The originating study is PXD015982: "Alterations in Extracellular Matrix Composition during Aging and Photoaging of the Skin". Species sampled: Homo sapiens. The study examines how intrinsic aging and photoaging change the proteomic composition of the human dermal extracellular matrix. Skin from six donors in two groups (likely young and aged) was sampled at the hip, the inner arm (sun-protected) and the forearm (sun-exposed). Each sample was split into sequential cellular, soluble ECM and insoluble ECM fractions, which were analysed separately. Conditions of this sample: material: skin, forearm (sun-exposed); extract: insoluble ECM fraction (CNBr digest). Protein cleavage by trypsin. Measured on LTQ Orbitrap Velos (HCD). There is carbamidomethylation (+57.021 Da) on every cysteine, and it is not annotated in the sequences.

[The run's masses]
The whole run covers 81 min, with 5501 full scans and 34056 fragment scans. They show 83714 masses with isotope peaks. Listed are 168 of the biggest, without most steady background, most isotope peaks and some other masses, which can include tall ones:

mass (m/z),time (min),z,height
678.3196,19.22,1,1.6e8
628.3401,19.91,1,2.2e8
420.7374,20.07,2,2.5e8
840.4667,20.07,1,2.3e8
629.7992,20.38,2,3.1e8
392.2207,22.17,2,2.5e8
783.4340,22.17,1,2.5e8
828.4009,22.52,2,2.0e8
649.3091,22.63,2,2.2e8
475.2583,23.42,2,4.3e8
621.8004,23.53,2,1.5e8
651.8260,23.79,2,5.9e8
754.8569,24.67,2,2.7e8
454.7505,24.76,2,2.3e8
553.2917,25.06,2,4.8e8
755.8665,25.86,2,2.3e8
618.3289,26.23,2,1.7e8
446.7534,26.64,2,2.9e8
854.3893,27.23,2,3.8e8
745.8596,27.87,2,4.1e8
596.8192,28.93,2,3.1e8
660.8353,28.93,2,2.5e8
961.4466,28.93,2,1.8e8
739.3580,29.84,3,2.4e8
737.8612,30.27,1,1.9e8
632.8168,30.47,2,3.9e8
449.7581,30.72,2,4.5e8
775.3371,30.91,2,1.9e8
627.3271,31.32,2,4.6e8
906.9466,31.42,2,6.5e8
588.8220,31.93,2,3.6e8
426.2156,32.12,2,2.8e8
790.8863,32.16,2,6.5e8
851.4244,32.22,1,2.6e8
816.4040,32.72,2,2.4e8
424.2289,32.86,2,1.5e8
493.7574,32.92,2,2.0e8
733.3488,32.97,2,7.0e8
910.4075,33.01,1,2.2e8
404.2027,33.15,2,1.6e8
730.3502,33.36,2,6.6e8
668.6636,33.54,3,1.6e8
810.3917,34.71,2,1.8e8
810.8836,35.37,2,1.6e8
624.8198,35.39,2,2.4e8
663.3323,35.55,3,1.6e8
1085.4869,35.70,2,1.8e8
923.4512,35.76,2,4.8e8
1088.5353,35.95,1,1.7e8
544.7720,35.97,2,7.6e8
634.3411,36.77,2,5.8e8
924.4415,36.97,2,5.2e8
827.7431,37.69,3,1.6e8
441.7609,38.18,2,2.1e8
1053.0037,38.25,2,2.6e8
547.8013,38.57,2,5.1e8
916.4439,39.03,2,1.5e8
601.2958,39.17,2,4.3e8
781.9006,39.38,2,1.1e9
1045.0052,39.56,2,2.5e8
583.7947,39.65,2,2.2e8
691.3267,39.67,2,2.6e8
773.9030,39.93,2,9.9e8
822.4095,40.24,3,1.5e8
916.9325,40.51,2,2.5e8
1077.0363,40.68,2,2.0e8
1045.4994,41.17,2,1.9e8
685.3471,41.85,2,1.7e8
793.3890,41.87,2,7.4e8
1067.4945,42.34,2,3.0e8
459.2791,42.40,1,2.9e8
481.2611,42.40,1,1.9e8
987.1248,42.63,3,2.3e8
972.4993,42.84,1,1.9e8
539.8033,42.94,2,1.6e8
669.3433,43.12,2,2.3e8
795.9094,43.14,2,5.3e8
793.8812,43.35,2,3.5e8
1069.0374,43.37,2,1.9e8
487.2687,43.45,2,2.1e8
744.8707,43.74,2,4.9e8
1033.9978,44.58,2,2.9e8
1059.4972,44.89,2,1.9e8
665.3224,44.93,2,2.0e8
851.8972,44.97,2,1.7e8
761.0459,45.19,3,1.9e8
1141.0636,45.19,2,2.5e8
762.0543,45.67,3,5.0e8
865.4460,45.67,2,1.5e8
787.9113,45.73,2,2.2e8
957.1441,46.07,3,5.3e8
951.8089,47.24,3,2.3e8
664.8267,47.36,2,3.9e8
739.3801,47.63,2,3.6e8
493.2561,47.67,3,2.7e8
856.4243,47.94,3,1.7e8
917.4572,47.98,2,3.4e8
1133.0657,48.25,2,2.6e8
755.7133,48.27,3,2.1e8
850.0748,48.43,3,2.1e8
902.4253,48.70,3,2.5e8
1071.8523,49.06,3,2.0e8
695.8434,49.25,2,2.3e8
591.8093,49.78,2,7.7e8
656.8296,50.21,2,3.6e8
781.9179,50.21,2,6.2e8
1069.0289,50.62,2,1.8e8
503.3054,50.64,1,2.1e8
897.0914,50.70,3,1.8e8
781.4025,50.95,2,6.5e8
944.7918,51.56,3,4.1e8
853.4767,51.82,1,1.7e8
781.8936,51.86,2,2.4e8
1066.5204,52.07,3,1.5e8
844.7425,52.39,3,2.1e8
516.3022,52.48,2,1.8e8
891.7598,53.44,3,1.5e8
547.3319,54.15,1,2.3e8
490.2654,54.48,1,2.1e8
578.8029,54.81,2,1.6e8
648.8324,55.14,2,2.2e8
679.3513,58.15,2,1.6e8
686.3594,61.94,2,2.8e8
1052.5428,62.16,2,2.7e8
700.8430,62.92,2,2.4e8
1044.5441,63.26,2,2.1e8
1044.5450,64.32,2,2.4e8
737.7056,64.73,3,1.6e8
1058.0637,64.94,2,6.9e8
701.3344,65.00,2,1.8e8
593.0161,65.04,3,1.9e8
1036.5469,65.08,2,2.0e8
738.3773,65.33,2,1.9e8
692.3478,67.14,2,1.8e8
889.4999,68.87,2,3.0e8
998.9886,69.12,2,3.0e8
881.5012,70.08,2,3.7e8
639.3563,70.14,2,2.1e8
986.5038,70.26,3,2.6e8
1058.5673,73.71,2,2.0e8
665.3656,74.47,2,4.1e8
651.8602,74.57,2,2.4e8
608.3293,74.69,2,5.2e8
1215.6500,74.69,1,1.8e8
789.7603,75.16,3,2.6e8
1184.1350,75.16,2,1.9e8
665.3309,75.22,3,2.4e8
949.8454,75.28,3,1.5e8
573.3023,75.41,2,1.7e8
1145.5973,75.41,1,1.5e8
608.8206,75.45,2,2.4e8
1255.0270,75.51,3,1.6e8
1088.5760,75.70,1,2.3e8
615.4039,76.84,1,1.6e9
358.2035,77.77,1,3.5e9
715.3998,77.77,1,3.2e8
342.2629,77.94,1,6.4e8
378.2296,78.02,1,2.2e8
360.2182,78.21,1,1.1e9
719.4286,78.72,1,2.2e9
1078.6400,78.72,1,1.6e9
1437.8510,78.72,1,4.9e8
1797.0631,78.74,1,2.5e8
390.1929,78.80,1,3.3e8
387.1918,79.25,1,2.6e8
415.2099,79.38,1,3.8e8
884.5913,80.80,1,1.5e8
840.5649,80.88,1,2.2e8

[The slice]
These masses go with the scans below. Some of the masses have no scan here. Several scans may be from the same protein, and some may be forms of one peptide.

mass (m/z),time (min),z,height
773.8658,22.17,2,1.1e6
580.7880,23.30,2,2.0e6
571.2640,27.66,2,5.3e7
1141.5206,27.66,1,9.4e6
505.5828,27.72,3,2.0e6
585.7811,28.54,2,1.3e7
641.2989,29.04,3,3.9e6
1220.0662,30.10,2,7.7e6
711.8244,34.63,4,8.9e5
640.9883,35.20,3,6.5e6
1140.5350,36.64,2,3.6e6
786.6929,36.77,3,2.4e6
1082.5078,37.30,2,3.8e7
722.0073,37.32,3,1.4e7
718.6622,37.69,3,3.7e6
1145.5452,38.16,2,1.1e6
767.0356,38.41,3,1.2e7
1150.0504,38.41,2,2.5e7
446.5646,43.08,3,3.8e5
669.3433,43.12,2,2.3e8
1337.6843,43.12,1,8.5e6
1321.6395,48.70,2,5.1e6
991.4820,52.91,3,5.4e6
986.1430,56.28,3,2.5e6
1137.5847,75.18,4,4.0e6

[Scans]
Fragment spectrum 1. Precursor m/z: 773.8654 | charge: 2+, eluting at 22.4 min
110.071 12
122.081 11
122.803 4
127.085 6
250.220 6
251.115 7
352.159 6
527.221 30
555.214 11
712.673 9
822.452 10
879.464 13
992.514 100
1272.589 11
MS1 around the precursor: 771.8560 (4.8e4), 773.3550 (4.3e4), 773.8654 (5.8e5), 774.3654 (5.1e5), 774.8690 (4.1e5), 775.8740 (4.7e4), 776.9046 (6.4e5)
Call: DGTSGHP[+15.9949]GP[+15.9949]IGPP[+15.9949]GPR [very weak]; alternatively DGTSGHP[+15.9949]GPIGP[+15.9949]P[+15.9949]GPR [very weak]; alternatively DGTSGHP[+15.9949]GPIGPP[+15.9949]GP[+15.9949]R [very weak]
Positional isomers that this scan does not fully resolve.
Peak identities, taking the likeliest candidate: {"822.452": "y8", "879.464": "y9", "992.514": "y10", "555.214": "b6", "527.221": "a6", "251.115": "internal HP[+15.9949]", "110.071": "imm. H"}

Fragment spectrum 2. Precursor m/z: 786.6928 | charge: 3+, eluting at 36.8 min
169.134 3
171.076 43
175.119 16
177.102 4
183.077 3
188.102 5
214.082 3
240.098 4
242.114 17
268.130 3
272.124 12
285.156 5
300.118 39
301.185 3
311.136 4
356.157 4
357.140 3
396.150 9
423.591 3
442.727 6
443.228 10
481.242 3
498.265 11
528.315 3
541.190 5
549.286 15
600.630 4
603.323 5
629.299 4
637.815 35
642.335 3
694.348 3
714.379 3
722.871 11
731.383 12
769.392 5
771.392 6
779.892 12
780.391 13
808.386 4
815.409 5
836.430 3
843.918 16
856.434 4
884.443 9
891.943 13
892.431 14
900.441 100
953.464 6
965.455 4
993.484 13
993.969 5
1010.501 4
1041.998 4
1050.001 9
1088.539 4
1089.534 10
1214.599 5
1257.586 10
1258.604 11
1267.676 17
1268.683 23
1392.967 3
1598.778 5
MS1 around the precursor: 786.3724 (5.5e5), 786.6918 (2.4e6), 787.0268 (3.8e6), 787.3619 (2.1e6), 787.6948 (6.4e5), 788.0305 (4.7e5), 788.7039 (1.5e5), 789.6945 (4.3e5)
Call: DGSP[+15.9949]GEP[+15.9949]GANGLP[+15.9949]GAAGERGAP[+15.9949]GFR [very weak]
Peak identities: {"175.119": "y1", "637.815": "y13++", "694.348": "y14++", "722.871": "y15++", "779.892": "y16++", "815.409": "y17++", "843.918": "y18++", "900.441": "y19++", "993.484": "y21++", "1050.001": "y22++", "1257.586": "y13-NH3", "629.299": "y13-NH3++", "541.190": "b6-H2O", "242.114": "internal P[+15.9949]GA", "285.156": "internal NGL", "300.118": "internal P[+15.9949]GE", "356.157": "internal P[+15.9949]GAN", "357.140": "internal GEP[+15.9949]G", "780.391": "y16++ isotope"}

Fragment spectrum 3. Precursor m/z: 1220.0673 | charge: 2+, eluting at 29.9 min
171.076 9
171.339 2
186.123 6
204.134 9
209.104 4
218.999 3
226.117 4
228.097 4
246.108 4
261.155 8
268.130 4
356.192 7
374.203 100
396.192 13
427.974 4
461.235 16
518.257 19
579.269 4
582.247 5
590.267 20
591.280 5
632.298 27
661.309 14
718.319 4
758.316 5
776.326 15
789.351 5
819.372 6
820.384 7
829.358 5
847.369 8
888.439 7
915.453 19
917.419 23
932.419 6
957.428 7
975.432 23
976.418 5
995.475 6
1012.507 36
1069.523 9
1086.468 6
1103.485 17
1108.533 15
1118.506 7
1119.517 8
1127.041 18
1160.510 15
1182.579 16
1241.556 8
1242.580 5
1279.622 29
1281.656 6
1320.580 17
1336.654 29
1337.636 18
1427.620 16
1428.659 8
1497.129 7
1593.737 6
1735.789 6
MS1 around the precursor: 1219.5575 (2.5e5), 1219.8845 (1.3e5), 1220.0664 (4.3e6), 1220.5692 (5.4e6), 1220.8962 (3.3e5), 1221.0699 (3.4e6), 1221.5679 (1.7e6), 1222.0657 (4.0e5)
Call: GEP[+15.9949]GPQGHAGAQGPP[+15.9949]GPP[+15.9949]GINGSP[+15.9949]GGK [moderate]
Peak identities: {"204.134": "y2", "261.155": "y3", "374.203": "y4", "461.235": "y5", "518.257": "y6", "632.298": "y7", "915.453": "y10", "1012.507": "y11", "1069.523": "y12", "1182.579": "y13", "1279.622": "y14", "1336.654": "y15", "1127.041": "y25++", "582.247": "b6", "776.326": "b8", "847.369": "b9", "975.432": "b11", "1103.485": "b12", "1160.510": "b13", "1427.620": "b16", "819.372": "b18++", "1118.506": "b25++", "186.123": "y2-H2O", "356.192": "y4-H2O", "995.475": "y11-NH3", "758.316": "b8-H2O", "829.358": "b9-H2O", "957.428": "b11-H2O", "1086.468": "b12-NH3", "171.076": "internal P[+15.9949]G", "209.104": "internal HA", "226.117": "internal PQ", "228.097": "internal P[+15.9949]GG", "268.130": "internal P[+15.9949]GP", "590.267": "internal P[+15.9949]GPQGH"}

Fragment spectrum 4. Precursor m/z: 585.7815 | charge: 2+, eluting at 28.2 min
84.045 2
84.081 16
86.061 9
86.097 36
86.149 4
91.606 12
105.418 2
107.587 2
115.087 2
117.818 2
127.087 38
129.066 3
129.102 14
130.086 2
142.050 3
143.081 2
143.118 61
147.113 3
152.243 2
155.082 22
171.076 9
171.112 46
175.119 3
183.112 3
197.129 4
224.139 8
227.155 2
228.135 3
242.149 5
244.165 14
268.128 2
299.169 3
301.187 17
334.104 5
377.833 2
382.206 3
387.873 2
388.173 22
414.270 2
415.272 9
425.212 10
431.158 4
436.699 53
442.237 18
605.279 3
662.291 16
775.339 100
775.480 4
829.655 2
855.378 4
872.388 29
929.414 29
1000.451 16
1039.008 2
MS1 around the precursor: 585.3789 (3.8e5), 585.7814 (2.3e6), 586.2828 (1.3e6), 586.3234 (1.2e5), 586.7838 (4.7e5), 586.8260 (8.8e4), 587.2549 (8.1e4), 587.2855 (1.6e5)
Call: GLAGPP[+15.9949]GM[+15.9949]P[+15.9949]GP[+15.9949]R [moderate]
Peak identities: {"175.119": "y1", "662.291": "y6", "775.339": "y7", "388.173": "y7++", "872.388": "y8", "436.699": "y8++", "929.414": "y9", "1000.451": "y10", "171.112": "b2", "242.149": "b3", "299.169": "b4", "224.139": "b3-H2O", "143.118": "a2", "127.087": "internal GP-CO", "129.066": "internal AG", "143.081": "internal P[+15.9949]G-CO", "155.082": "internal GP", "171.076": "internal P[+15.9949]G", "268.128": "internal GPP[+15.9949]", "431.158": "internal P[+15.9949]GM[+15.9949]P[+15.9949]", "86.097": "imm. L/I"}

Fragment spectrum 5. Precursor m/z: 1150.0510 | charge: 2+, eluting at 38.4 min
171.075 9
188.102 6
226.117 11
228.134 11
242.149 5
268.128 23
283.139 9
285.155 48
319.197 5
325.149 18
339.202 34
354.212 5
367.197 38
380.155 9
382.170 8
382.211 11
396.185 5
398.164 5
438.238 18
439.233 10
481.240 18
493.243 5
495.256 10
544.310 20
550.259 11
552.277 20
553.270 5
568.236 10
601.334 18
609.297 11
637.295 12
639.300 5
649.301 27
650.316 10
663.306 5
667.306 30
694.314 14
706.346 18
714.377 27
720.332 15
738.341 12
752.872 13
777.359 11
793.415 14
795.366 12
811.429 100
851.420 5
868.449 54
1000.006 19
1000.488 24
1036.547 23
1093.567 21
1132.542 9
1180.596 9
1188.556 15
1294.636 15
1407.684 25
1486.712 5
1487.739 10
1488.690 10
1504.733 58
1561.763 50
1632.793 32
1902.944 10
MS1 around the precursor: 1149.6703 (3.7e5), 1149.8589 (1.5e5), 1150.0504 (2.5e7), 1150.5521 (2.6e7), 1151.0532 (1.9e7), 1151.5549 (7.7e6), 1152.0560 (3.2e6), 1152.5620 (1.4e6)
Call: GEGGPP[+15.9949]GVAGPP[+15.9949]GGSGPAGPP[+15.9949]GP[+15.9949]QGVK [moderate]
Peak identities: {"544.310": "y5", "601.334": "y6", "714.377": "y7", "811.429": "y8", "868.449": "y9", "1036.547": "y11", "1093.567": "y12", "1180.596": "y13", "1294.636": "y15", "1407.684": "y16", "1504.733": "y17", "752.872": "y17++", "1561.763": "y18", "1632.793": "y19", "1000.006": "y23++", "398.164": "b5", "568.236": "b7", "667.306": "b8", "738.341": "b9", "795.366": "b10", "1488.690": "b19", "851.420": "y9-NH3", "639.300": "y15-NH3++", "1486.712": "y17-H2O", "1487.739": "y17-NH3", "380.155": "b5-H2O", "649.301": "b8-H2O", "720.332": "b9-H2O", "777.359": "b10-H2O", "171.075": "internal P[+15.9949]G", "226.117": "internal AGP", "228.134": "internal GVA", "268.128": "internal GPP[+15.9949]", "283.139": "internal GPAG", "285.155": "internal QGV", "325.149": "internal GGPP[+15.9949]", "367.197": "internal PP[+15.9949]GV", "438.238": "internal PP[+15.9949]GVA", "493.243": "internal PAGPP[+15.9949]G", "495.256": "internal PP[+15.9949]GVAG"}

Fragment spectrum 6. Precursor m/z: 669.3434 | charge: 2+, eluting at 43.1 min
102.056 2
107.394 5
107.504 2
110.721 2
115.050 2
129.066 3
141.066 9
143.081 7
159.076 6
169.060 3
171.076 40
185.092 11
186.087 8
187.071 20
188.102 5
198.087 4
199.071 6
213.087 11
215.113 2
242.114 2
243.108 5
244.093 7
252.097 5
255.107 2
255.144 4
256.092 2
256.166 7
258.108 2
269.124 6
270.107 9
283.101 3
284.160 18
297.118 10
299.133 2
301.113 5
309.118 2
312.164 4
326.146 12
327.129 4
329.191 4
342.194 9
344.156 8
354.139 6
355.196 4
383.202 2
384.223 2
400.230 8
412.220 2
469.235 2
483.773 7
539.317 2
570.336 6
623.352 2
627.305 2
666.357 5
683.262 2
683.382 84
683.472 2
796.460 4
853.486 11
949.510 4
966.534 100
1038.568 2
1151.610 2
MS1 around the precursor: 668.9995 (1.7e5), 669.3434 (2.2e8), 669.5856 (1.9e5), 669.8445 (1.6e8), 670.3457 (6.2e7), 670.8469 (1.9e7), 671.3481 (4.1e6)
Call: GEGGAP[+15.9949]GLP[+15.9949]GIAGPR [strong]
Peak identities: {"329.191": "y3", "400.230": "y4", "570.336": "y6", "683.382": "y7", "342.194": "y7++", "796.460": "y8", "853.486": "y9", "966.534": "y10", "483.773": "y10++", "1151.610": "y13", "187.071": "b2", "244.093": "b3", "301.113": "b4", "255.144": "y2-NH3", "312.164": "y3-NH3", "383.202": "y4-NH3", "666.357": "y7-NH3", "949.510": "y10-NH3", "169.060": "b2-H2O", "283.101": "b4-H2O", "354.139": "b5-H2O", "159.076": "a2", "115.050": "internal GG", "129.066": "internal GA", "143.081": "internal P[+15.9949]G-CO", "171.076": "internal P[+15.9949]G", "185.092": "internal AP[+15.9949]", "186.087": "internal GGA", "242.114": "internal GAP[+15.9949]", "284.160": "internal P[+15.9949]GL", "299.133": "internal GGAP[+15.9949]", "355.196": "internal AP[+15.9949]GL", "412.220": "internal P[+15.9949]GIAG", "102.056": "imm. E"}

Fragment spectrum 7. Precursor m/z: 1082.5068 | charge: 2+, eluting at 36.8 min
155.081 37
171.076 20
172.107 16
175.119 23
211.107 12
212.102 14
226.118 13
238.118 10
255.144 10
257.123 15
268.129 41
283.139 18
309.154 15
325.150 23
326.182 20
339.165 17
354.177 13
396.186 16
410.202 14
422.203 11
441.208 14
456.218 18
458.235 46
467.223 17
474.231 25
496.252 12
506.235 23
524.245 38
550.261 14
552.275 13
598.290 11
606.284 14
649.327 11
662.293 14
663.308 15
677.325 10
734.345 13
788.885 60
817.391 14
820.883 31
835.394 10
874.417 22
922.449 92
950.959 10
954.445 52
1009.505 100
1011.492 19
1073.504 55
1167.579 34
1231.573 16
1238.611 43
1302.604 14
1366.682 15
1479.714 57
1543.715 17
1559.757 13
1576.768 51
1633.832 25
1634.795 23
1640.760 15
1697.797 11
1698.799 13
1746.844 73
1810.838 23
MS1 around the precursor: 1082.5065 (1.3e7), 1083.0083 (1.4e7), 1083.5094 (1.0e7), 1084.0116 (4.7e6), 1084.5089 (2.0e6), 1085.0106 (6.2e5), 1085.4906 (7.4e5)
Call: GAAGPP[+15.9949]GPP[+15.9949]GAAGTP[+15.9949]GLQGM[+15.9949]PGER [weak]; alternatively GAAGPP[+15.9949]GPP[+15.9949]GAAGTP[+15.9949]GLQGMP[+15.9949]GER [very weak]
Positional isomers that this scan does not fully resolve.
Peak identities, taking the likeliest candidate: {"175.119": "y1", "458.235": "y4", "662.293": "y6", "1073.504": "y10", "1231.573": "y12", "1302.604": "y13", "1543.715": "y16", "1640.760": "y17", "820.883": "y17++", "1697.797": "y18", "1810.838": "y19", "954.445": "y20++", "257.123": "b4", "354.177": "b5", "467.223": "b6", "524.245": "b7", "734.345": "b9", "1559.757": "b19", "441.208": "y4-NH3", "598.290": "y6-CH4SO", "1009.505": "y10-CH4SO", "1167.579": "y12-CH4SO", "1238.611": "y13-CH4SO", "1479.714": "y16-CH4SO", "1576.768": "y17-CH4SO", "788.885": "y17-CH4SO++", "1746.844": "y19-CH4SO", "922.449": "y20-CH4SO++", "506.235": "b7-H2O", "172.107": "a3", "326.182": "a5", "496.252": "a7", "226.118": "internal AGP", "268.129": "internal GPP[+15.9949]", "325.150": "internal GPP[+15.9949]G", "339.165": "internal AGPP[+15.9949]", "410.202": "internal PP[+15.9949]GAA", "1698.799": "y18 isotope"}

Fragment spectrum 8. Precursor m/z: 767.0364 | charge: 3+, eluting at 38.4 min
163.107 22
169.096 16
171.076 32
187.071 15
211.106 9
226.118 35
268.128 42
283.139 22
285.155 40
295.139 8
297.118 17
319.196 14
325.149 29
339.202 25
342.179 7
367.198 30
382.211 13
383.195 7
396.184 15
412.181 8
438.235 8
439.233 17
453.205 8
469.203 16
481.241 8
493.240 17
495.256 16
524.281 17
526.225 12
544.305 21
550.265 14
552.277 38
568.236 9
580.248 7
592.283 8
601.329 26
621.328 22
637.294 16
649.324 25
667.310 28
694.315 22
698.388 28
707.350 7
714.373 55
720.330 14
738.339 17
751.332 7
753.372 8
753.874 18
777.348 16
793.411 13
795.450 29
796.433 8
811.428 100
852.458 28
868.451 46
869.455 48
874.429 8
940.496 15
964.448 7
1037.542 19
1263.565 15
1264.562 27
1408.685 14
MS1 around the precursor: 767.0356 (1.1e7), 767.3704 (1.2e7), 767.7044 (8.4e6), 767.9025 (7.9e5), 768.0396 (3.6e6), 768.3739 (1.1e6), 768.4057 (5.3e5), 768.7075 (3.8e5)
Call: not identified

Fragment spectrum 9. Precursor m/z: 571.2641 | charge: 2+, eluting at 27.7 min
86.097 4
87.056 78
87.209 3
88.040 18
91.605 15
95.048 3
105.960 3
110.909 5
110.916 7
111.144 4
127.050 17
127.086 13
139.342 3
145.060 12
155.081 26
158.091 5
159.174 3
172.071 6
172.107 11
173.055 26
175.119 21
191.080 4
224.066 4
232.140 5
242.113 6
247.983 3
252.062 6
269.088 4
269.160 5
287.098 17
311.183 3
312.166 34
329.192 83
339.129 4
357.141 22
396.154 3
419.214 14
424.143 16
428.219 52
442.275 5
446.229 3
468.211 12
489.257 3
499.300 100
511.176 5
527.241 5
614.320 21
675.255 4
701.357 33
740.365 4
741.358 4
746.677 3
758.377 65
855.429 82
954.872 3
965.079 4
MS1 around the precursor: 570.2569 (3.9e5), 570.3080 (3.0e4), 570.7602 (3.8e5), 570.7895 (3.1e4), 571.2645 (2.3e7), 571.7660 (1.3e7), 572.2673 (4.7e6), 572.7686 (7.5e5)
Call: DGNPGSDGLPGR [very strong]
Peak identities: {"175.119": "y1", "232.140": "y2", "329.192": "y3", "442.275": "y4", "499.300": "y5", "614.320": "y6", "701.357": "y7", "758.377": "y8", "855.429": "y9", "428.219": "y9++", "173.055": "b2", "287.098": "b3", "158.091": "y1-NH3", "311.183": "y3-H2O", "312.166": "y3-NH3", "740.365": "y8-H2O", "741.358": "y8-NH3", "419.214": "y9-H2O++", "269.088": "b3-H2O", "424.143": "b5-NH3", "511.176": "b6-NH3", "88.040": "a1", "145.060": "a2", "127.086": "internal PG-CO", "155.081": "internal PG", "172.071": "internal GN", "242.113": "internal PGS", "357.141": "internal PGSD", "86.097": "imm. L/I", "87.056": "imm. N"}

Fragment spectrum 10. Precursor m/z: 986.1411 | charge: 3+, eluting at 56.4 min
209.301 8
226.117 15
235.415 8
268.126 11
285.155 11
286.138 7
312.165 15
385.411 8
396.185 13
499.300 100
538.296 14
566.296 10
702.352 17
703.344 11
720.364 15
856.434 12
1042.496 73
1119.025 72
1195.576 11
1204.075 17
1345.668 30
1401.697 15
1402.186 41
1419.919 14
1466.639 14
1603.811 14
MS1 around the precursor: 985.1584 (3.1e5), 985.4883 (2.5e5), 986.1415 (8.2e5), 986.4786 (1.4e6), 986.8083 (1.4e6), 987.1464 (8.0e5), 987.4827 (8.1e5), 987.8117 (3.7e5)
Call: GPP[+15.9949]GPQGLPGLAGTAGEP[+15.9949]GRDGNP[+15.9949]GSDGLPGR [very weak]; alternatively GPP[+15.9949]GPQGLP[+15.9949]GLAGTAGEPGRDGNP[+15.9949]GSDGLPGR [very weak]
Positional isomers that this scan does not fully resolve.
Peak identities, taking the likeliest candidate: {"499.300": "y5", "1042.496": "y11", "1119.025": "y24++", "1204.075": "y26++", "1401.697": "y30++", "268.126": "b3", "720.364": "b8", "312.165": "y3-NH3", "1466.639": "y15-NH3", "1195.576": "y26-NH3++", "702.352": "b8-H2O", "703.344": "b8-NH3", "856.434": "b10-H2O", "226.117": "internal PQ", "286.138": "internal DGL", "396.185": "internal P[+15.9949]GPQ"}

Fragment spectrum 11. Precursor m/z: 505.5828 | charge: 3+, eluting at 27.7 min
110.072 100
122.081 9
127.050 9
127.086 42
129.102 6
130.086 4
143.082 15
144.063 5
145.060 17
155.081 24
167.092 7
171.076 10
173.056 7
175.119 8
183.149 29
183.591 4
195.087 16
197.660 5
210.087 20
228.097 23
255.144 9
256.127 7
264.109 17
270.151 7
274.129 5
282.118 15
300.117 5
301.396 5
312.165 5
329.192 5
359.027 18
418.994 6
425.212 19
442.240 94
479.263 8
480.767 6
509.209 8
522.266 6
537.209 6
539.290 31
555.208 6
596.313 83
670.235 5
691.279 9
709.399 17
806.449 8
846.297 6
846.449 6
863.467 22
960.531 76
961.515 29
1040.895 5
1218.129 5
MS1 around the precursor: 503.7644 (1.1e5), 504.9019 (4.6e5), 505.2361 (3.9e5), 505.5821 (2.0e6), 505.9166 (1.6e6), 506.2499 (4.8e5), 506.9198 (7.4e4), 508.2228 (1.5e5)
Call: DGTSGHPGPIGPP[+15.9949]GPR [moderate]
Peak identities: {"175.119": "y1", "329.192": "y3", "442.240": "y4", "539.290": "y5", "270.151": "y5++", "596.313": "y6", "709.399": "y7", "806.449": "y8", "863.467": "y9", "960.531": "y10", "480.767": "y10++", "173.056": "b2", "255.144": "y2-NH3", "312.165": "y3-NH3", "425.212": "y4-NH3", "522.266": "y5-NH3", "846.449": "y9-NH3", "537.209": "b6-H2O", "691.279": "b8-H2O", "145.060": "a2", "127.086": "internal PG-CO", "143.082": "internal P[+15.9949]G-CO", "155.081": "internal PG", "167.092": "internal GH-CO", "171.076": "internal P[+15.9949]G", "195.087": "internal GH", "264.109": "internal SGH-H2O", "282.118": "internal SGH", "110.072": "imm. H"}

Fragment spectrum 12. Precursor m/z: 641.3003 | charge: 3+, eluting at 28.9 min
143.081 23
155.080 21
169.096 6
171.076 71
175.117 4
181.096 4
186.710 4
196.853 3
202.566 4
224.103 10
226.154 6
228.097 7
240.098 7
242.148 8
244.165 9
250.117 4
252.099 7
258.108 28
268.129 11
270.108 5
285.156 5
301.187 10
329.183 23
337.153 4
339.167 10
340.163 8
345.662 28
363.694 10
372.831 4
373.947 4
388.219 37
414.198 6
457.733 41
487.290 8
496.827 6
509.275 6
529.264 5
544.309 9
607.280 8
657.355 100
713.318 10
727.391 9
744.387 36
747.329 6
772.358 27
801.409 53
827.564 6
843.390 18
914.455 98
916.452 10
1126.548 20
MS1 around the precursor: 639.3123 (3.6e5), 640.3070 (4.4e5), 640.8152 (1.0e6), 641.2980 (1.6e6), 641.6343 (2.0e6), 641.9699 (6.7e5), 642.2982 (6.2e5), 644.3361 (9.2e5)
Call: DGPP[+15.9949]GPAGNTGAP[+15.9949]GSP[+15.9949]GVSGPK [very weak]
Peak identities: {"244.165": "y2", "301.187": "y3", "388.219": "y4", "487.290": "y5", "544.309": "y6", "657.355": "y7", "329.183": "y7++", "744.387": "y8", "801.409": "y9", "914.455": "y10", "457.733": "y10++", "270.108": "b3", "226.154": "y2-H2O", "363.694": "y8-H2O++", "252.099": "b3-H2O", "143.081": "internal P[+15.9949]G-CO", "155.080": "internal GP", "169.096": "internal PA", "171.076": "internal P[+15.9949]G", "240.098": "internal P[+15.9949]GS-H2O", "258.108": "internal P[+15.9949]GS", "268.129": "internal GPP[+15.9949]", "339.167": "internal P[+15.9949]GPA", "340.163": "internal PAGN", "414.198": "internal P[+15.9949]GVSG"}

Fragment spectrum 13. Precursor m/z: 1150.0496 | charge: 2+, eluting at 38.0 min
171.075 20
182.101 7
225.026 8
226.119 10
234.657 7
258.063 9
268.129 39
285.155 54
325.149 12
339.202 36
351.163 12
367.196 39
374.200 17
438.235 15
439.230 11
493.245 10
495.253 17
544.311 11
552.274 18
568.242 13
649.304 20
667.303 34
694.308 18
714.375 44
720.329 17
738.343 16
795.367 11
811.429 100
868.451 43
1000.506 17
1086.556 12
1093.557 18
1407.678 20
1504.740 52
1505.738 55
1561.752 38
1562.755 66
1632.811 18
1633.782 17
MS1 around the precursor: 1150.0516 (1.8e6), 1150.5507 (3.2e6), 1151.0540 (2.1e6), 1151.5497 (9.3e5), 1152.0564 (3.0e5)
Call: GEGGPP[+15.9949]GVAGPP[+15.9949]GGSGPAGPP[+15.9949]GP[+15.9949]QGVK [very weak]
Peak identities: {"544.311": "y5", "714.375": "y7", "811.429": "y8", "868.451": "y9", "1093.557": "y12", "1407.678": "y16", "1504.740": "y17", "1561.752": "y18", "1632.811": "y19", "568.242": "b7", "667.303": "b8", "738.343": "b9", "795.367": "b10", "649.304": "b8-H2O", "720.329": "b9-H2O", "171.075": "internal P[+15.9949]G", "226.119": "internal AGP", "268.129": "internal GPP[+15.9949]", "285.155": "internal QGV", "325.149": "internal GGPP[+15.9949]", "367.196": "internal PP[+15.9949]GV", "438.235": "internal PP[+15.9949]GVA", "495.253": "internal PP[+15.9949]GVAG", "1505.738": "y17 isotope", "1562.755": "y18 isotope"}

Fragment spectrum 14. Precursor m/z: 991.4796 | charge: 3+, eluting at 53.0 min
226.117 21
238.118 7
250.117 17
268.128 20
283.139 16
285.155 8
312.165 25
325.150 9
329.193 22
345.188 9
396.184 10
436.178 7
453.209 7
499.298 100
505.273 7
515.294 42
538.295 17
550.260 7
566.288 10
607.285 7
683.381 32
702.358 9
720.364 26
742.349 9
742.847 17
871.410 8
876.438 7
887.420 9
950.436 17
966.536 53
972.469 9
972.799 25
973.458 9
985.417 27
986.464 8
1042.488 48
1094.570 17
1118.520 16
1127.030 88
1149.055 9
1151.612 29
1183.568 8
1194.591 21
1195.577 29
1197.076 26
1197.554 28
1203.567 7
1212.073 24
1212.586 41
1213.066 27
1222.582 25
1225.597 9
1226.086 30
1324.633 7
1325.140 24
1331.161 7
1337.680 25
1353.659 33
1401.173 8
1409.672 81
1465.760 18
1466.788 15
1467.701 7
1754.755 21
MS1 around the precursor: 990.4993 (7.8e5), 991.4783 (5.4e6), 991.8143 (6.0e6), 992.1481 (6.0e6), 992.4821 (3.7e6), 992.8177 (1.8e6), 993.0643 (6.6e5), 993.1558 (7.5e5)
Call: GPP[+15.9949]GPQGLP[+15.9949]GLAGTAGEP[+15.9949]GRDGNP[+15.9949]GSDGLPGR [very weak]; alternatively GPP[+15.9949]GPQGLP[+15.9949]GLAGTAGEPGRDGNP[+15.9949]GSDGLP[+15.9949]GR [very weak]
Positional isomers that this scan does not fully resolve.
Peak identities, taking the likeliest candidate: {"329.193": "y3", "499.298": "y5", "1042.488": "y11", "742.349": "y15++", "1127.030": "y24++", "1183.568": "y25++", "1212.073": "y26++", "1324.633": "y28++", "1409.672": "y30++", "972.469": "y31+++", "268.128": "b3", "325.150": "b4", "550.260": "b6", "607.285": "b7", "720.364": "b8", "312.165": "y3-NH3", "1118.520": "y24-NH3++", "1203.567": "y26-NH3++", "1401.173": "y30-NH3++", "250.117": "b3-H2O", "702.358": "b8-H2O", "226.117": "internal PQ", "283.139": "internal GPQ", "396.184": "internal P[+15.9949]GPQ", "453.209": "internal P[+15.9949]GPQG", "972.799": "y31+++ isotope"}

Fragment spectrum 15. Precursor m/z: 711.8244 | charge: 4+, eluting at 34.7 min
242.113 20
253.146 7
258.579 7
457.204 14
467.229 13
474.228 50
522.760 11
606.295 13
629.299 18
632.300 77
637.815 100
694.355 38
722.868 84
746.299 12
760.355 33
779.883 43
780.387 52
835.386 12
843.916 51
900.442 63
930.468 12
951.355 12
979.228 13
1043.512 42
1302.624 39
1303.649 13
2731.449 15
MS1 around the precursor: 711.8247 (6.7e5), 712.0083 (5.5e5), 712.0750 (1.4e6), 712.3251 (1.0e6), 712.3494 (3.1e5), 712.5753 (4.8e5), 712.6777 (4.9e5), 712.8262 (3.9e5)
Call: GEDGKDGSP[+15.9949]GEP[+15.9949]GANGLP[+15.9949]GAAGERGAP[+15.9949]GFR [very weak]
Peak identities: {"637.815": "y13++", "694.355": "y14++", "722.868": "y15++", "779.883": "y16++", "843.916": "y18++", "900.442": "y19++", "746.299": "b8", "629.299": "y13-NH3++", "242.113": "internal P[+15.9949]GA", "780.387": "y16++ isotope"}

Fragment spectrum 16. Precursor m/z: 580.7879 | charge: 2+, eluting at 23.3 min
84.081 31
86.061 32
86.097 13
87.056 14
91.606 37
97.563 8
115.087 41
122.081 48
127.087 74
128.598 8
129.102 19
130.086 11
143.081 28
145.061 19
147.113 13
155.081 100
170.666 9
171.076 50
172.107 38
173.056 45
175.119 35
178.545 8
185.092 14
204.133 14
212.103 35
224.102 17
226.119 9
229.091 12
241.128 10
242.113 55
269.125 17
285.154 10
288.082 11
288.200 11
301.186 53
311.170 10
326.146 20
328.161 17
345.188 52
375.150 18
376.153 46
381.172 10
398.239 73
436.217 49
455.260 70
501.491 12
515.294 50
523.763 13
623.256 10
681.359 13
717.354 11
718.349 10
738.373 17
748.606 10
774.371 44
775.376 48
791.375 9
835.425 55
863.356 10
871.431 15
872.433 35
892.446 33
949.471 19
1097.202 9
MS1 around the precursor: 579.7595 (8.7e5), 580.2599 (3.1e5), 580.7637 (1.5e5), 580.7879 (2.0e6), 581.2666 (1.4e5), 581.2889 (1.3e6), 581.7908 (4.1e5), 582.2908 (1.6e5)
Call: GGPGGPGPQ[+0.9840]GPPGK [very strong]
Peak identities: {"147.113": "y1", "204.133": "y2", "301.186": "y3", "398.239": "y4", "455.260": "y5", "681.359": "y7", "738.373": "y8", "835.425": "y9", "892.446": "y10", "949.471": "y11", "523.763": "y12++", "212.103": "b3", "269.125": "b4", "326.146": "b5", "129.102": "y1-H2O", "130.086": "y1-NH3", "87.056": "a2", "241.128": "a4", "84.081": "imm. K-NH3"}

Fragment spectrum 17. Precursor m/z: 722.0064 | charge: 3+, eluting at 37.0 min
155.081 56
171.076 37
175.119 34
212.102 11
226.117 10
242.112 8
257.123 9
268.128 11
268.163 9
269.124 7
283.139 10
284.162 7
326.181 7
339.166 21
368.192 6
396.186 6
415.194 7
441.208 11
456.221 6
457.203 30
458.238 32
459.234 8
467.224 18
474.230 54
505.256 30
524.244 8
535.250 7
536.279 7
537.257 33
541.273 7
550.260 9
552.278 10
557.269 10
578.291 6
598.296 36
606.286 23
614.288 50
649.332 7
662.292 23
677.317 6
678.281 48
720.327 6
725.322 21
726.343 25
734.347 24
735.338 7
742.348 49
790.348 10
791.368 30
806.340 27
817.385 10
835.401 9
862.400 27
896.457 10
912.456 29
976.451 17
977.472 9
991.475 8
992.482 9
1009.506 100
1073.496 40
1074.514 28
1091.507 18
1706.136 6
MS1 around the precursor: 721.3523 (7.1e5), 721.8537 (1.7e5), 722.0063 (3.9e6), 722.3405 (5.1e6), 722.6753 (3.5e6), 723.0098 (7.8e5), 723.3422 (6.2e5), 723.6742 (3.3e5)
Call: GAAGPP[+15.9949]GPP[+15.9949]GAAGTPGLQGM[+15.9949]P[+15.9949]GER [weak]
Peak identities: {"175.119": "y1", "474.230": "y4", "678.281": "y6", "806.340": "y7", "976.451": "y9", "1073.496": "y10", "537.257": "y10++", "257.123": "b4", "467.224": "b6", "524.244": "b7", "734.347": "b9", "791.368": "b10", "862.400": "b11", "1091.507": "b14", "456.221": "y4-H2O", "457.203": "y4-NH3", "557.269": "y5-CH4SO", "614.288": "y6-CH4SO", "742.348": "y7-CH4SO", "912.456": "y9-CH4SO", "1009.506": "y10-CH4SO", "505.256": "y10-CH4SO++", "226.117": "internal AGP", "242.112": "internal P[+15.9949]GA", "268.128": "internal GPP[+15.9949]", "268.163": "internal PGL", "339.166": "internal AGPP[+15.9949]", "535.250": "internal PP[+15.9949]GPP[+15.9949]G"}

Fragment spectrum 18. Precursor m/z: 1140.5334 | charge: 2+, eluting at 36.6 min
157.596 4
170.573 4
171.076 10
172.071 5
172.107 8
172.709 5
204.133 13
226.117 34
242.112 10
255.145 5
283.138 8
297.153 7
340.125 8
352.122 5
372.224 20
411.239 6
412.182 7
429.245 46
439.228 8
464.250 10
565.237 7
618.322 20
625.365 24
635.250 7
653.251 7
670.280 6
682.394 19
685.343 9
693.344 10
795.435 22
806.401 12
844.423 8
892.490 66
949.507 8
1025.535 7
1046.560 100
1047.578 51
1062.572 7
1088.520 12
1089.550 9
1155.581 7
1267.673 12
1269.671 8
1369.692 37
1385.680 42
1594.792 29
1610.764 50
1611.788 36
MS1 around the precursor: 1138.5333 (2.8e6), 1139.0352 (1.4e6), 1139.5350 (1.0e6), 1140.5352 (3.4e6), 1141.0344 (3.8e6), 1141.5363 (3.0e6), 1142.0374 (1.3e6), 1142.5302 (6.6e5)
Call: GENGSPGAP[+15.9949]GAP[+15.9949]GHP[+15.9949]GPP[+15.9949]GPVGPAGK [very weak]; alternatively GENGSPGAP[+15.9949]GAP[+15.9949]GH[+15.9949]PGPP[+15.9949]GPVGPAGK [very weak]
Positional isomers that this scan does not fully resolve.
Peak identities, taking the likeliest candidate: {"204.133": "y2", "372.224": "y4", "429.245": "y5", "625.365": "y7", "682.394": "y8", "795.435": "y9", "892.490": "y10", "949.507": "y11", "1062.572": "y12", "1369.692": "y15", "685.343": "y15++", "1610.764": "y18", "670.280": "b8", "340.125": "b4-H2O", "653.251": "b8-NH3", "226.117": "internal PGA", "242.112": "internal GSP", "283.138": "internal GPAG", "412.182": "internal P[+15.9949]GAP[+15.9949]G", "464.250": "internal PP[+15.9949]GPV"}

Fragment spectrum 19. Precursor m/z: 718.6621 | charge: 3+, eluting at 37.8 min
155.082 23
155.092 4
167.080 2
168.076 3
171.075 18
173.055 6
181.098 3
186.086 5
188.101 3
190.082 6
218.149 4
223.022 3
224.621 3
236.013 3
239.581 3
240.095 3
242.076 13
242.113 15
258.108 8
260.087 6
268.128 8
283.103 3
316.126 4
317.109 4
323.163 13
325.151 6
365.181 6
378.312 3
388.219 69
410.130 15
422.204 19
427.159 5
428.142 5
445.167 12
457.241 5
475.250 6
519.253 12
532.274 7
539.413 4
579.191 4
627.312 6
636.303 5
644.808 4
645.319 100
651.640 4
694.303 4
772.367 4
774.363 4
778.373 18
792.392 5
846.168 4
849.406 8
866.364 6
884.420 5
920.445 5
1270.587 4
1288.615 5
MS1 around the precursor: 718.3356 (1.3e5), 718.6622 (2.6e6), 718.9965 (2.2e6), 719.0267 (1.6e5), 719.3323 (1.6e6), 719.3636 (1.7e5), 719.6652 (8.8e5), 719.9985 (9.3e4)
Call: GSDGQPGPP[+15.9949]GPP[+15.9949]GTAGFP[+15.9949]GSP[+15.9949]GAK [weak]
Peak identities: {"218.149": "y2", "388.219": "y4", "475.250": "y5", "532.274": "y6", "645.319": "y7", "323.163": "y7++", "792.392": "y8", "849.406": "y9", "920.445": "y10", "1288.615": "y14", "644.808": "y14++", "778.373": "y17++", "260.087": "b3", "317.109": "b4", "445.167": "b5", "866.364": "b10", "457.241": "y5-H2O", "627.312": "y7-H2O", "636.303": "y14-NH3++", "242.076": "b3-H2O", "427.159": "b5-H2O", "428.142": "b5-NH3", "155.082": "internal PG", "171.075": "internal P[+15.9949]G", "173.055": "internal DG", "186.086": "internal GQ", "240.095": "internal P[+15.9949]GS-H2O", "242.113": "internal P[+15.9949]GA", "258.108": "internal P[+15.9949]GS", "268.128": "internal GPP[+15.9949]", "325.151": "internal GPP[+15.9949]G", "365.181": "internal PGPP[+15.9949]", "422.204": "internal PGPP[+15.9949]G", "519.253": "internal PGPP[+15.9949]GP"}

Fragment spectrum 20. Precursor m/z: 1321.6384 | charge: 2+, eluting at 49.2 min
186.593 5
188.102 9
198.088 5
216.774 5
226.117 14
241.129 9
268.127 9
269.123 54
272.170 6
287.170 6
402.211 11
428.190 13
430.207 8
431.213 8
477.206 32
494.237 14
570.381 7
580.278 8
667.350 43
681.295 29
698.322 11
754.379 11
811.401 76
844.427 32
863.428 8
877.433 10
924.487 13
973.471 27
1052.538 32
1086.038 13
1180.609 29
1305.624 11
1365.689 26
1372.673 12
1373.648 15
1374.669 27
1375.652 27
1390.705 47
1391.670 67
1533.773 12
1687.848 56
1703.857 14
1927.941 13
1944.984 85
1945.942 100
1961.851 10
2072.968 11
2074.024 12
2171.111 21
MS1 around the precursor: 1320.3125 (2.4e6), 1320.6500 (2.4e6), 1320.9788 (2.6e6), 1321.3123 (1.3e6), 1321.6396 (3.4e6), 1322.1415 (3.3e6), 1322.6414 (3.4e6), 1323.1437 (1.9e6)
Call: GFPGNPGAP[+15.9949]GSPGPAGQQGAIGSP[+15.9949]GPAGPR [very weak]
Peak identities: {"272.170": "y2", "667.350": "y7", "754.379": "y8", "811.401": "y9", "924.487": "y10", "1052.538": "y12", "1180.609": "y13", "1365.689": "y15", "1533.773": "y17", "1687.848": "y19", "844.427": "y19++", "698.322": "b8", "1927.941": "y22-NH3", "681.295": "b8-NH3", "226.117": "internal PGA", "268.127": "internal P[+15.9949]GP", "269.123": "internal PGN", "494.237": "internal PGNPGA"}

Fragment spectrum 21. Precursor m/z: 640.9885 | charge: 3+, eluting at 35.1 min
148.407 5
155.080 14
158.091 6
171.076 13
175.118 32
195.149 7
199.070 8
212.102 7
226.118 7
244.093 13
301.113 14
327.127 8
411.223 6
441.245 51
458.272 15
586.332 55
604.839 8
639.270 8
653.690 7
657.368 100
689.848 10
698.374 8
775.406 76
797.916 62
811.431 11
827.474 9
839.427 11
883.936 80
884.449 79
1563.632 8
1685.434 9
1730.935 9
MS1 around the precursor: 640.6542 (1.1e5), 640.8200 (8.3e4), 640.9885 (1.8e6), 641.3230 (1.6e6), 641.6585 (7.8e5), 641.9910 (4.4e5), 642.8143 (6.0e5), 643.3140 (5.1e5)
Call: GDAGAP[+15.9949]GERGPP[+15.9949]GLAGAP[+15.9949]GLR [very weak]; alternatively GDAGAPGERGP[+15.9949]P[+15.9949]GLAGAP[+15.9949]GLR [very weak]
Positional isomers that this scan does not fully resolve.
Peak identities, taking the likeliest candidate: {"175.118": "y1", "458.272": "y4", "586.332": "y6", "657.368": "y7", "827.474": "y9", "775.406": "y16++", "244.093": "b3", "301.113": "b4", "158.091": "y1-NH3", "441.245": "y4-NH3", "155.080": "internal GP", "171.076": "internal P[+15.9949]G"}

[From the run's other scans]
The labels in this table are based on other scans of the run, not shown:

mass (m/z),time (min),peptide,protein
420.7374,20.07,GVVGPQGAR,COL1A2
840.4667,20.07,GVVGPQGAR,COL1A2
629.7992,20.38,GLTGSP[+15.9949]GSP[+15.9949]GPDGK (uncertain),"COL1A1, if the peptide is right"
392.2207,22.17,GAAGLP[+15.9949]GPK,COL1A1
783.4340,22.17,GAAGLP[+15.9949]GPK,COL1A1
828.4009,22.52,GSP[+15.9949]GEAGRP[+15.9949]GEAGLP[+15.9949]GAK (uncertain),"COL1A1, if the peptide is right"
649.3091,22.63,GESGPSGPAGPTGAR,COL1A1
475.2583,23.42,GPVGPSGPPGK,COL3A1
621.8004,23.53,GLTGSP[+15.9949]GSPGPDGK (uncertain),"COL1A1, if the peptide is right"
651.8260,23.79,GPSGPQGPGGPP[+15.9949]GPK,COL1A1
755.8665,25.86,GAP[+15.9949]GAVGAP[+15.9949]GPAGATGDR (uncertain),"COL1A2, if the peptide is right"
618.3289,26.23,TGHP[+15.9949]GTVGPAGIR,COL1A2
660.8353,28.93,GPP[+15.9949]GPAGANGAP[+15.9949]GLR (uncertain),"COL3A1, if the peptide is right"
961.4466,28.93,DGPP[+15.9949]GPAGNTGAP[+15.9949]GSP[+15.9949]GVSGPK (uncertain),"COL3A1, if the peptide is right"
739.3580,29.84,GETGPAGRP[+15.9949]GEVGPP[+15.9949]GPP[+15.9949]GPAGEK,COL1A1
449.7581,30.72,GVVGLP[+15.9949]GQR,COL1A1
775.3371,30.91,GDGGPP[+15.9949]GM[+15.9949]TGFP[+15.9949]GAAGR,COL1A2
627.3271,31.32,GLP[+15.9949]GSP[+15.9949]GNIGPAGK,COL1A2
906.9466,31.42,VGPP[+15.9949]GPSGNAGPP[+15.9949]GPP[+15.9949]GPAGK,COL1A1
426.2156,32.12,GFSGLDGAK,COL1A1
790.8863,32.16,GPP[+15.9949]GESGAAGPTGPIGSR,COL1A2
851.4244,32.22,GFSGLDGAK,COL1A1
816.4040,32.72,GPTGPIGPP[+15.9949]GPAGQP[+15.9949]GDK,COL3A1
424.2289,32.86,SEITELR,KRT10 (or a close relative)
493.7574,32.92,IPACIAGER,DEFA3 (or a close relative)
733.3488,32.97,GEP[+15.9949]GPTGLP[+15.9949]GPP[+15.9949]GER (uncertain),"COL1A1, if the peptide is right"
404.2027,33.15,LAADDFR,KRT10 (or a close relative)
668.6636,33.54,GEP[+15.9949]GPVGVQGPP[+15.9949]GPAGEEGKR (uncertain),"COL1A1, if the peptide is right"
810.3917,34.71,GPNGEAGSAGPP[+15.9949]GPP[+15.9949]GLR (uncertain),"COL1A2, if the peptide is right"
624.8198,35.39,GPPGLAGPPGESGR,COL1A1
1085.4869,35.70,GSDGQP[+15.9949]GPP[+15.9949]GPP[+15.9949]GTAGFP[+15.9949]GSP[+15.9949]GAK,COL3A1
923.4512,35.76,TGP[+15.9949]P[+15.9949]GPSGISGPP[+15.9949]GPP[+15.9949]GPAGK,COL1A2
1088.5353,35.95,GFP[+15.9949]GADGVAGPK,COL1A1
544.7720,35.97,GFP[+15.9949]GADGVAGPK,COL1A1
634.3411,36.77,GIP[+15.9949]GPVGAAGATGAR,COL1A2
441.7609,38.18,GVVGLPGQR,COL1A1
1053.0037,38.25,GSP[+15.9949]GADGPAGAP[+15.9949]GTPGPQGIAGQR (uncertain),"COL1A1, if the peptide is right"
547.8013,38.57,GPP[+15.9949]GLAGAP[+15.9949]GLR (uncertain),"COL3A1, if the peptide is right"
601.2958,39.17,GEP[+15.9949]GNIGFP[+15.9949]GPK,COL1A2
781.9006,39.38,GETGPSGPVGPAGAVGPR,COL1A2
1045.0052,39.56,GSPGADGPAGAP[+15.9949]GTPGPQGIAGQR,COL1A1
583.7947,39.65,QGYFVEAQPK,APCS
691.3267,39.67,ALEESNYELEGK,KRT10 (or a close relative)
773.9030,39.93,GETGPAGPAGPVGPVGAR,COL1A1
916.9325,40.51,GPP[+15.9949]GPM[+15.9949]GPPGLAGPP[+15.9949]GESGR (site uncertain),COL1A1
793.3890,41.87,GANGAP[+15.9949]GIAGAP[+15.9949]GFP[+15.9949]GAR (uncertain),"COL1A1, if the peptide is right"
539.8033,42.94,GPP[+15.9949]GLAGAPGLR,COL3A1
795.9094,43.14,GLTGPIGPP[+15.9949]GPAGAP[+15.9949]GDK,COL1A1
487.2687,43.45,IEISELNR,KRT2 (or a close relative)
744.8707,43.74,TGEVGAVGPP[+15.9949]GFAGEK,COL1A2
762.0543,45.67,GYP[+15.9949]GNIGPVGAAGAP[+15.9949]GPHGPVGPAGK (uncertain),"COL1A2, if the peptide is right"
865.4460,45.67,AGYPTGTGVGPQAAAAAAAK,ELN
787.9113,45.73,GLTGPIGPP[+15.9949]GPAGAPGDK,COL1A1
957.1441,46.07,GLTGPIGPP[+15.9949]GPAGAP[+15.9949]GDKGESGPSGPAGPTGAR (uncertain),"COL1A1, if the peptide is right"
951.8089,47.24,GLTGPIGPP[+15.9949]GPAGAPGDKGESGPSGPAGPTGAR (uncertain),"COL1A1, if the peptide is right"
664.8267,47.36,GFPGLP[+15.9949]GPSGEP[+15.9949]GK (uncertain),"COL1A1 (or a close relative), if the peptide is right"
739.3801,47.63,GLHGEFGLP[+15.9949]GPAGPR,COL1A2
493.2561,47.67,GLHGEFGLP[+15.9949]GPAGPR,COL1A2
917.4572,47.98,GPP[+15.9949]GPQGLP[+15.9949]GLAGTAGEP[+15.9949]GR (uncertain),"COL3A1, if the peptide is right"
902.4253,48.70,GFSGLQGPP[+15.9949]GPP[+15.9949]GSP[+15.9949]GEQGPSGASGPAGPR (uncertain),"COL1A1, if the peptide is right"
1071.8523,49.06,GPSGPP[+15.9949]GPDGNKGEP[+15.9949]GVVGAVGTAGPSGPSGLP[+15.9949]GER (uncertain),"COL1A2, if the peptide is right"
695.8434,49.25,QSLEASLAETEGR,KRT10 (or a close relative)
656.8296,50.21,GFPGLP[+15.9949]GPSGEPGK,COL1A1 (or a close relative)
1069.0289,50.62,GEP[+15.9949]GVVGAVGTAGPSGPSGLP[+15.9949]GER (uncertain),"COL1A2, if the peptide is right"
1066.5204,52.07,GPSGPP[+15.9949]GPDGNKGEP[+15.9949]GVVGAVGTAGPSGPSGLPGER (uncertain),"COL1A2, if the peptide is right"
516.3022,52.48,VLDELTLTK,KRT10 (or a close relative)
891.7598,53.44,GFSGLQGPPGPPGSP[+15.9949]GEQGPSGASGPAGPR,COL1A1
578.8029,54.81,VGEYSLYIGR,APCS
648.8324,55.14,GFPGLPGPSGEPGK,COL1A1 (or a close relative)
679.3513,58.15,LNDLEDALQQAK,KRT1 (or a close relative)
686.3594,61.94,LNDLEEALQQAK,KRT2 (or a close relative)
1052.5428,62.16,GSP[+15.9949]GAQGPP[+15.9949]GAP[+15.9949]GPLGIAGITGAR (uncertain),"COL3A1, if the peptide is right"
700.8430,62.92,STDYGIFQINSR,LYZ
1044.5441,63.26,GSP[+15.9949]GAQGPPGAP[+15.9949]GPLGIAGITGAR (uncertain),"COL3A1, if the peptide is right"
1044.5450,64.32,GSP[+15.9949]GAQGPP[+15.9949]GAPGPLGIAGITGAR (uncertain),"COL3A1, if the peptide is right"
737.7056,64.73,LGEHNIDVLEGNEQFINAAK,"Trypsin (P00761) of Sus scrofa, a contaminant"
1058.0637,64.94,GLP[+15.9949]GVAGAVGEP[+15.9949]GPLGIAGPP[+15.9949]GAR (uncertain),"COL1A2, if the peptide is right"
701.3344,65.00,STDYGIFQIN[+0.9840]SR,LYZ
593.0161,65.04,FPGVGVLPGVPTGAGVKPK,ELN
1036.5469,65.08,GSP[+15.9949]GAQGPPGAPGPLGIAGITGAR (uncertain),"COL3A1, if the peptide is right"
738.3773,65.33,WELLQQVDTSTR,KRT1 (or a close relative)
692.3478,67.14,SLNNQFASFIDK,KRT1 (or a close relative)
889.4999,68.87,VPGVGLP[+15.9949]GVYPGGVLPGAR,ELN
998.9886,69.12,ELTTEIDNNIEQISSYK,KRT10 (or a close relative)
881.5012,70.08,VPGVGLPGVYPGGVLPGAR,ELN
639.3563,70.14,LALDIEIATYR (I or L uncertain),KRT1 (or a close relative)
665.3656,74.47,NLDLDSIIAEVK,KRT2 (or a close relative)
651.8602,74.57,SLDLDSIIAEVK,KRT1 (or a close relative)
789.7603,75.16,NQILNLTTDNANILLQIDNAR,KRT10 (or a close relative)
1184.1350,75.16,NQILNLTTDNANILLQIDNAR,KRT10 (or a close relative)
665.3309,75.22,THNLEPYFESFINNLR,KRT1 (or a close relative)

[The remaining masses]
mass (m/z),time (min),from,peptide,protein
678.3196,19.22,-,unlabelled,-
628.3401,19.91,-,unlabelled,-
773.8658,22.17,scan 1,DGTSGHP[+15.9949]GP[+15.9949]IGPP[+15.9949]GPR (only a guess),"COL3A1, if the peptide is right"
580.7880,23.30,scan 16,GGPGGPGPQ[+0.9840]GPPGK,COL3A1
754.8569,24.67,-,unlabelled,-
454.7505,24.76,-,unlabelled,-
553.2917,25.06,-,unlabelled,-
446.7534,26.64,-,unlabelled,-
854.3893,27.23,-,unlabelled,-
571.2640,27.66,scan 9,DGNPGSDGLPGR,COL3A1
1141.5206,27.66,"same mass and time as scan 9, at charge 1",DGNPGSDGLPGR,COL3A1
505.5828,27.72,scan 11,DGTSGHPGPIGPP[+15.9949]GPR (uncertain),"COL3A1, if the peptide is right"
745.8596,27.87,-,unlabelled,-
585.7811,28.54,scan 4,GLAGPP[+15.9949]GM[+15.9949]P[+15.9949]GP[+15.9949]R (uncertain),"COL3A1, if the peptide is right"
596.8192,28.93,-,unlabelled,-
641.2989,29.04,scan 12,DGPP[+15.9949]GPAGNTGAP[+15.9949]GSP[+15.9949]GVSGPK (only a guess),"COL3A1, if the peptide is right"
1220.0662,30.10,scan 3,GEP[+15.9949]GPQGHAGAQGPP[+15.9949]GPP[+15.9949]GINGSP[+15.9949]GGK (uncertain),"COL3A1, if the peptide is right"
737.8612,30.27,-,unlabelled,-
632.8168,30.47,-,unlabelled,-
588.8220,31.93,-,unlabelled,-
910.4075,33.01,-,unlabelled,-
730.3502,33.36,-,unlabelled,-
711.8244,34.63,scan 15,GEDGKDGSP[+15.9949]GEP[+15.9949]GANGLP[+15.9949]GAAGERGAP[+15.9949]GFR (only a guess),"COL3A1, if the peptide is right"
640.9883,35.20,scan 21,GDAGAP[+15.9949]GERGPP[+15.9949]GLAGAP[+15.9949]GLR (only a guess),"COL3A1, if the peptide is right"
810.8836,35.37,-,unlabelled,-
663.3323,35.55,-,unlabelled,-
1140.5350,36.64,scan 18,GENGSPGAP[+15.9949]GAP[+15.9949]GHP[+15.9949]GPP[+15.9949]GPVGPAGK (only a guess),"COL3A1, if the peptide is right"
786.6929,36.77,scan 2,DGSP[+15.9949]GEP[+15.9949]GANGLP[+15.9949]GAAGERGAP[+15.9949]GFR (only a guess),"COL3A1, if the peptide is right"
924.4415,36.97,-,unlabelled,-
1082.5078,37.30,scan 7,GAAGPP[+15.9949]GPP[+15.9949]GAAGTP[+15.9949]GLQGM[+15.9949]PGER (uncertain),"COL3A1, if the peptide is right"
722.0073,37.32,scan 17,GAAGPP[+15.9949]GPP[+15.9949]GAAGTPGLQGM[+15.9949]P[+15.9949]GER (uncertain),"COL3A1, if the peptide is right"
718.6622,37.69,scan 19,GSDGQPGPP[+15.9949]GPP[+15.9949]GTAGFP[+15.9949]GSP[+15.9949]GAK (uncertain),"COL3A1, if the peptide is right"
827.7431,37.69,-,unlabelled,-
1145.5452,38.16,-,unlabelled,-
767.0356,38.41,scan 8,unlabelled,-
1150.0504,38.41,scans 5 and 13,GEGGPP[+15.9949]GVAGPP[+15.9949]GGSGPAGPP[+15.9949]GP[+15.9949]QGVK (uncertain),"COL3A1, if the peptide is right"
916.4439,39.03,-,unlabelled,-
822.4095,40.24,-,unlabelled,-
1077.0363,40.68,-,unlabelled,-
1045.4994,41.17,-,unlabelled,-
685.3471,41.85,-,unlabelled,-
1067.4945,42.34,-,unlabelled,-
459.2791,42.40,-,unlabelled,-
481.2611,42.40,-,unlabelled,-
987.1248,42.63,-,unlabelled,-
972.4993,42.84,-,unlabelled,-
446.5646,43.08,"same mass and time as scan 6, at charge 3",GEGGAP[+15.9949]GLP[+15.9949]GIAGPR,COL3A1
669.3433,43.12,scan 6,GEGGAP[+15.9949]GLP[+15.9949]GIAGPR,COL3A1
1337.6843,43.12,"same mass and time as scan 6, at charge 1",GEGGAP[+15.9949]GLP[+15.9949]GIAGPR,COL3A1
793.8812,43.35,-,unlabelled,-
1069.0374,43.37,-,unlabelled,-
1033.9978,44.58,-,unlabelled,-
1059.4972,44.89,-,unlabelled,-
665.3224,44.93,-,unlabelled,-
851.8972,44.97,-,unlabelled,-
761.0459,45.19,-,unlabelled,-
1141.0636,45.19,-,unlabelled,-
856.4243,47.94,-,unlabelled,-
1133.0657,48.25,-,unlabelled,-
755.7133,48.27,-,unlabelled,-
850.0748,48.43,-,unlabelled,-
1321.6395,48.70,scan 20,GFPGNPGAP[+15.9949]GSPGPAGQQGAIGSP[+15.9949]GPAGPR (only a guess),"COL3A1, if the peptide is right"
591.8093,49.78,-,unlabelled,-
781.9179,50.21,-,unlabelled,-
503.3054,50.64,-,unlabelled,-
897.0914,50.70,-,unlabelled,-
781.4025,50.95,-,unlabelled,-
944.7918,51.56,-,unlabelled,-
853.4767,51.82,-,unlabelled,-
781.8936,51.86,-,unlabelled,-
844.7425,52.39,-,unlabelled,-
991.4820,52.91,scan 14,GPP[+15.9949]GPQGLP[+15.9949]GLAGTAGEP[+15.9949]GRDGNP[+15.9949]GSDGLPGR (only a guess),"COL3A1, if the peptide is right"
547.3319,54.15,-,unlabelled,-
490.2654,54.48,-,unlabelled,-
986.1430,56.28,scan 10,GPP[+15.9949]GPQGLPGLAGTAGEP[+15.9949]GRDGNP[+15.9949]GSDGLPGR (only a guess),"COL3A1, if the peptide is right"
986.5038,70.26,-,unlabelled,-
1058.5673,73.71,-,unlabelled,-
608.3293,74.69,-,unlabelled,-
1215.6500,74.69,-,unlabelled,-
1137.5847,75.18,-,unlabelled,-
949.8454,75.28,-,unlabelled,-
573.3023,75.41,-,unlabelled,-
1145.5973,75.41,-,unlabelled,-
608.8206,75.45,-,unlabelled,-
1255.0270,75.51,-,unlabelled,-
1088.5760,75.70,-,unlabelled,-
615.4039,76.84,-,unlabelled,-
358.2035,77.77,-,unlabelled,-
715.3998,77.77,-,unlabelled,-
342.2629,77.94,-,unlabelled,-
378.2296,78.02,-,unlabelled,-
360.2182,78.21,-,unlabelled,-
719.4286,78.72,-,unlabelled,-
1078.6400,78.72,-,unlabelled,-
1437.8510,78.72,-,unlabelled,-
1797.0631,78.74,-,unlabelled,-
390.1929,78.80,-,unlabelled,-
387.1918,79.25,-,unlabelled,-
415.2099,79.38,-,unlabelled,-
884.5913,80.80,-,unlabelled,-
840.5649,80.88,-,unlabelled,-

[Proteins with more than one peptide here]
- Scans 6, 9 and 16: 3 peptides of Collagen alpha-1(III) chain (COL3A1, P02461). These scans cover residues 597-610, 780-794 and 1013-1024 of its 1466 residues. Scans 1, 2, 3, 4, 5, 7, 10, 11, 12, 13, 14, 15, 17, 18, 19, 20 and 21 may belong here too.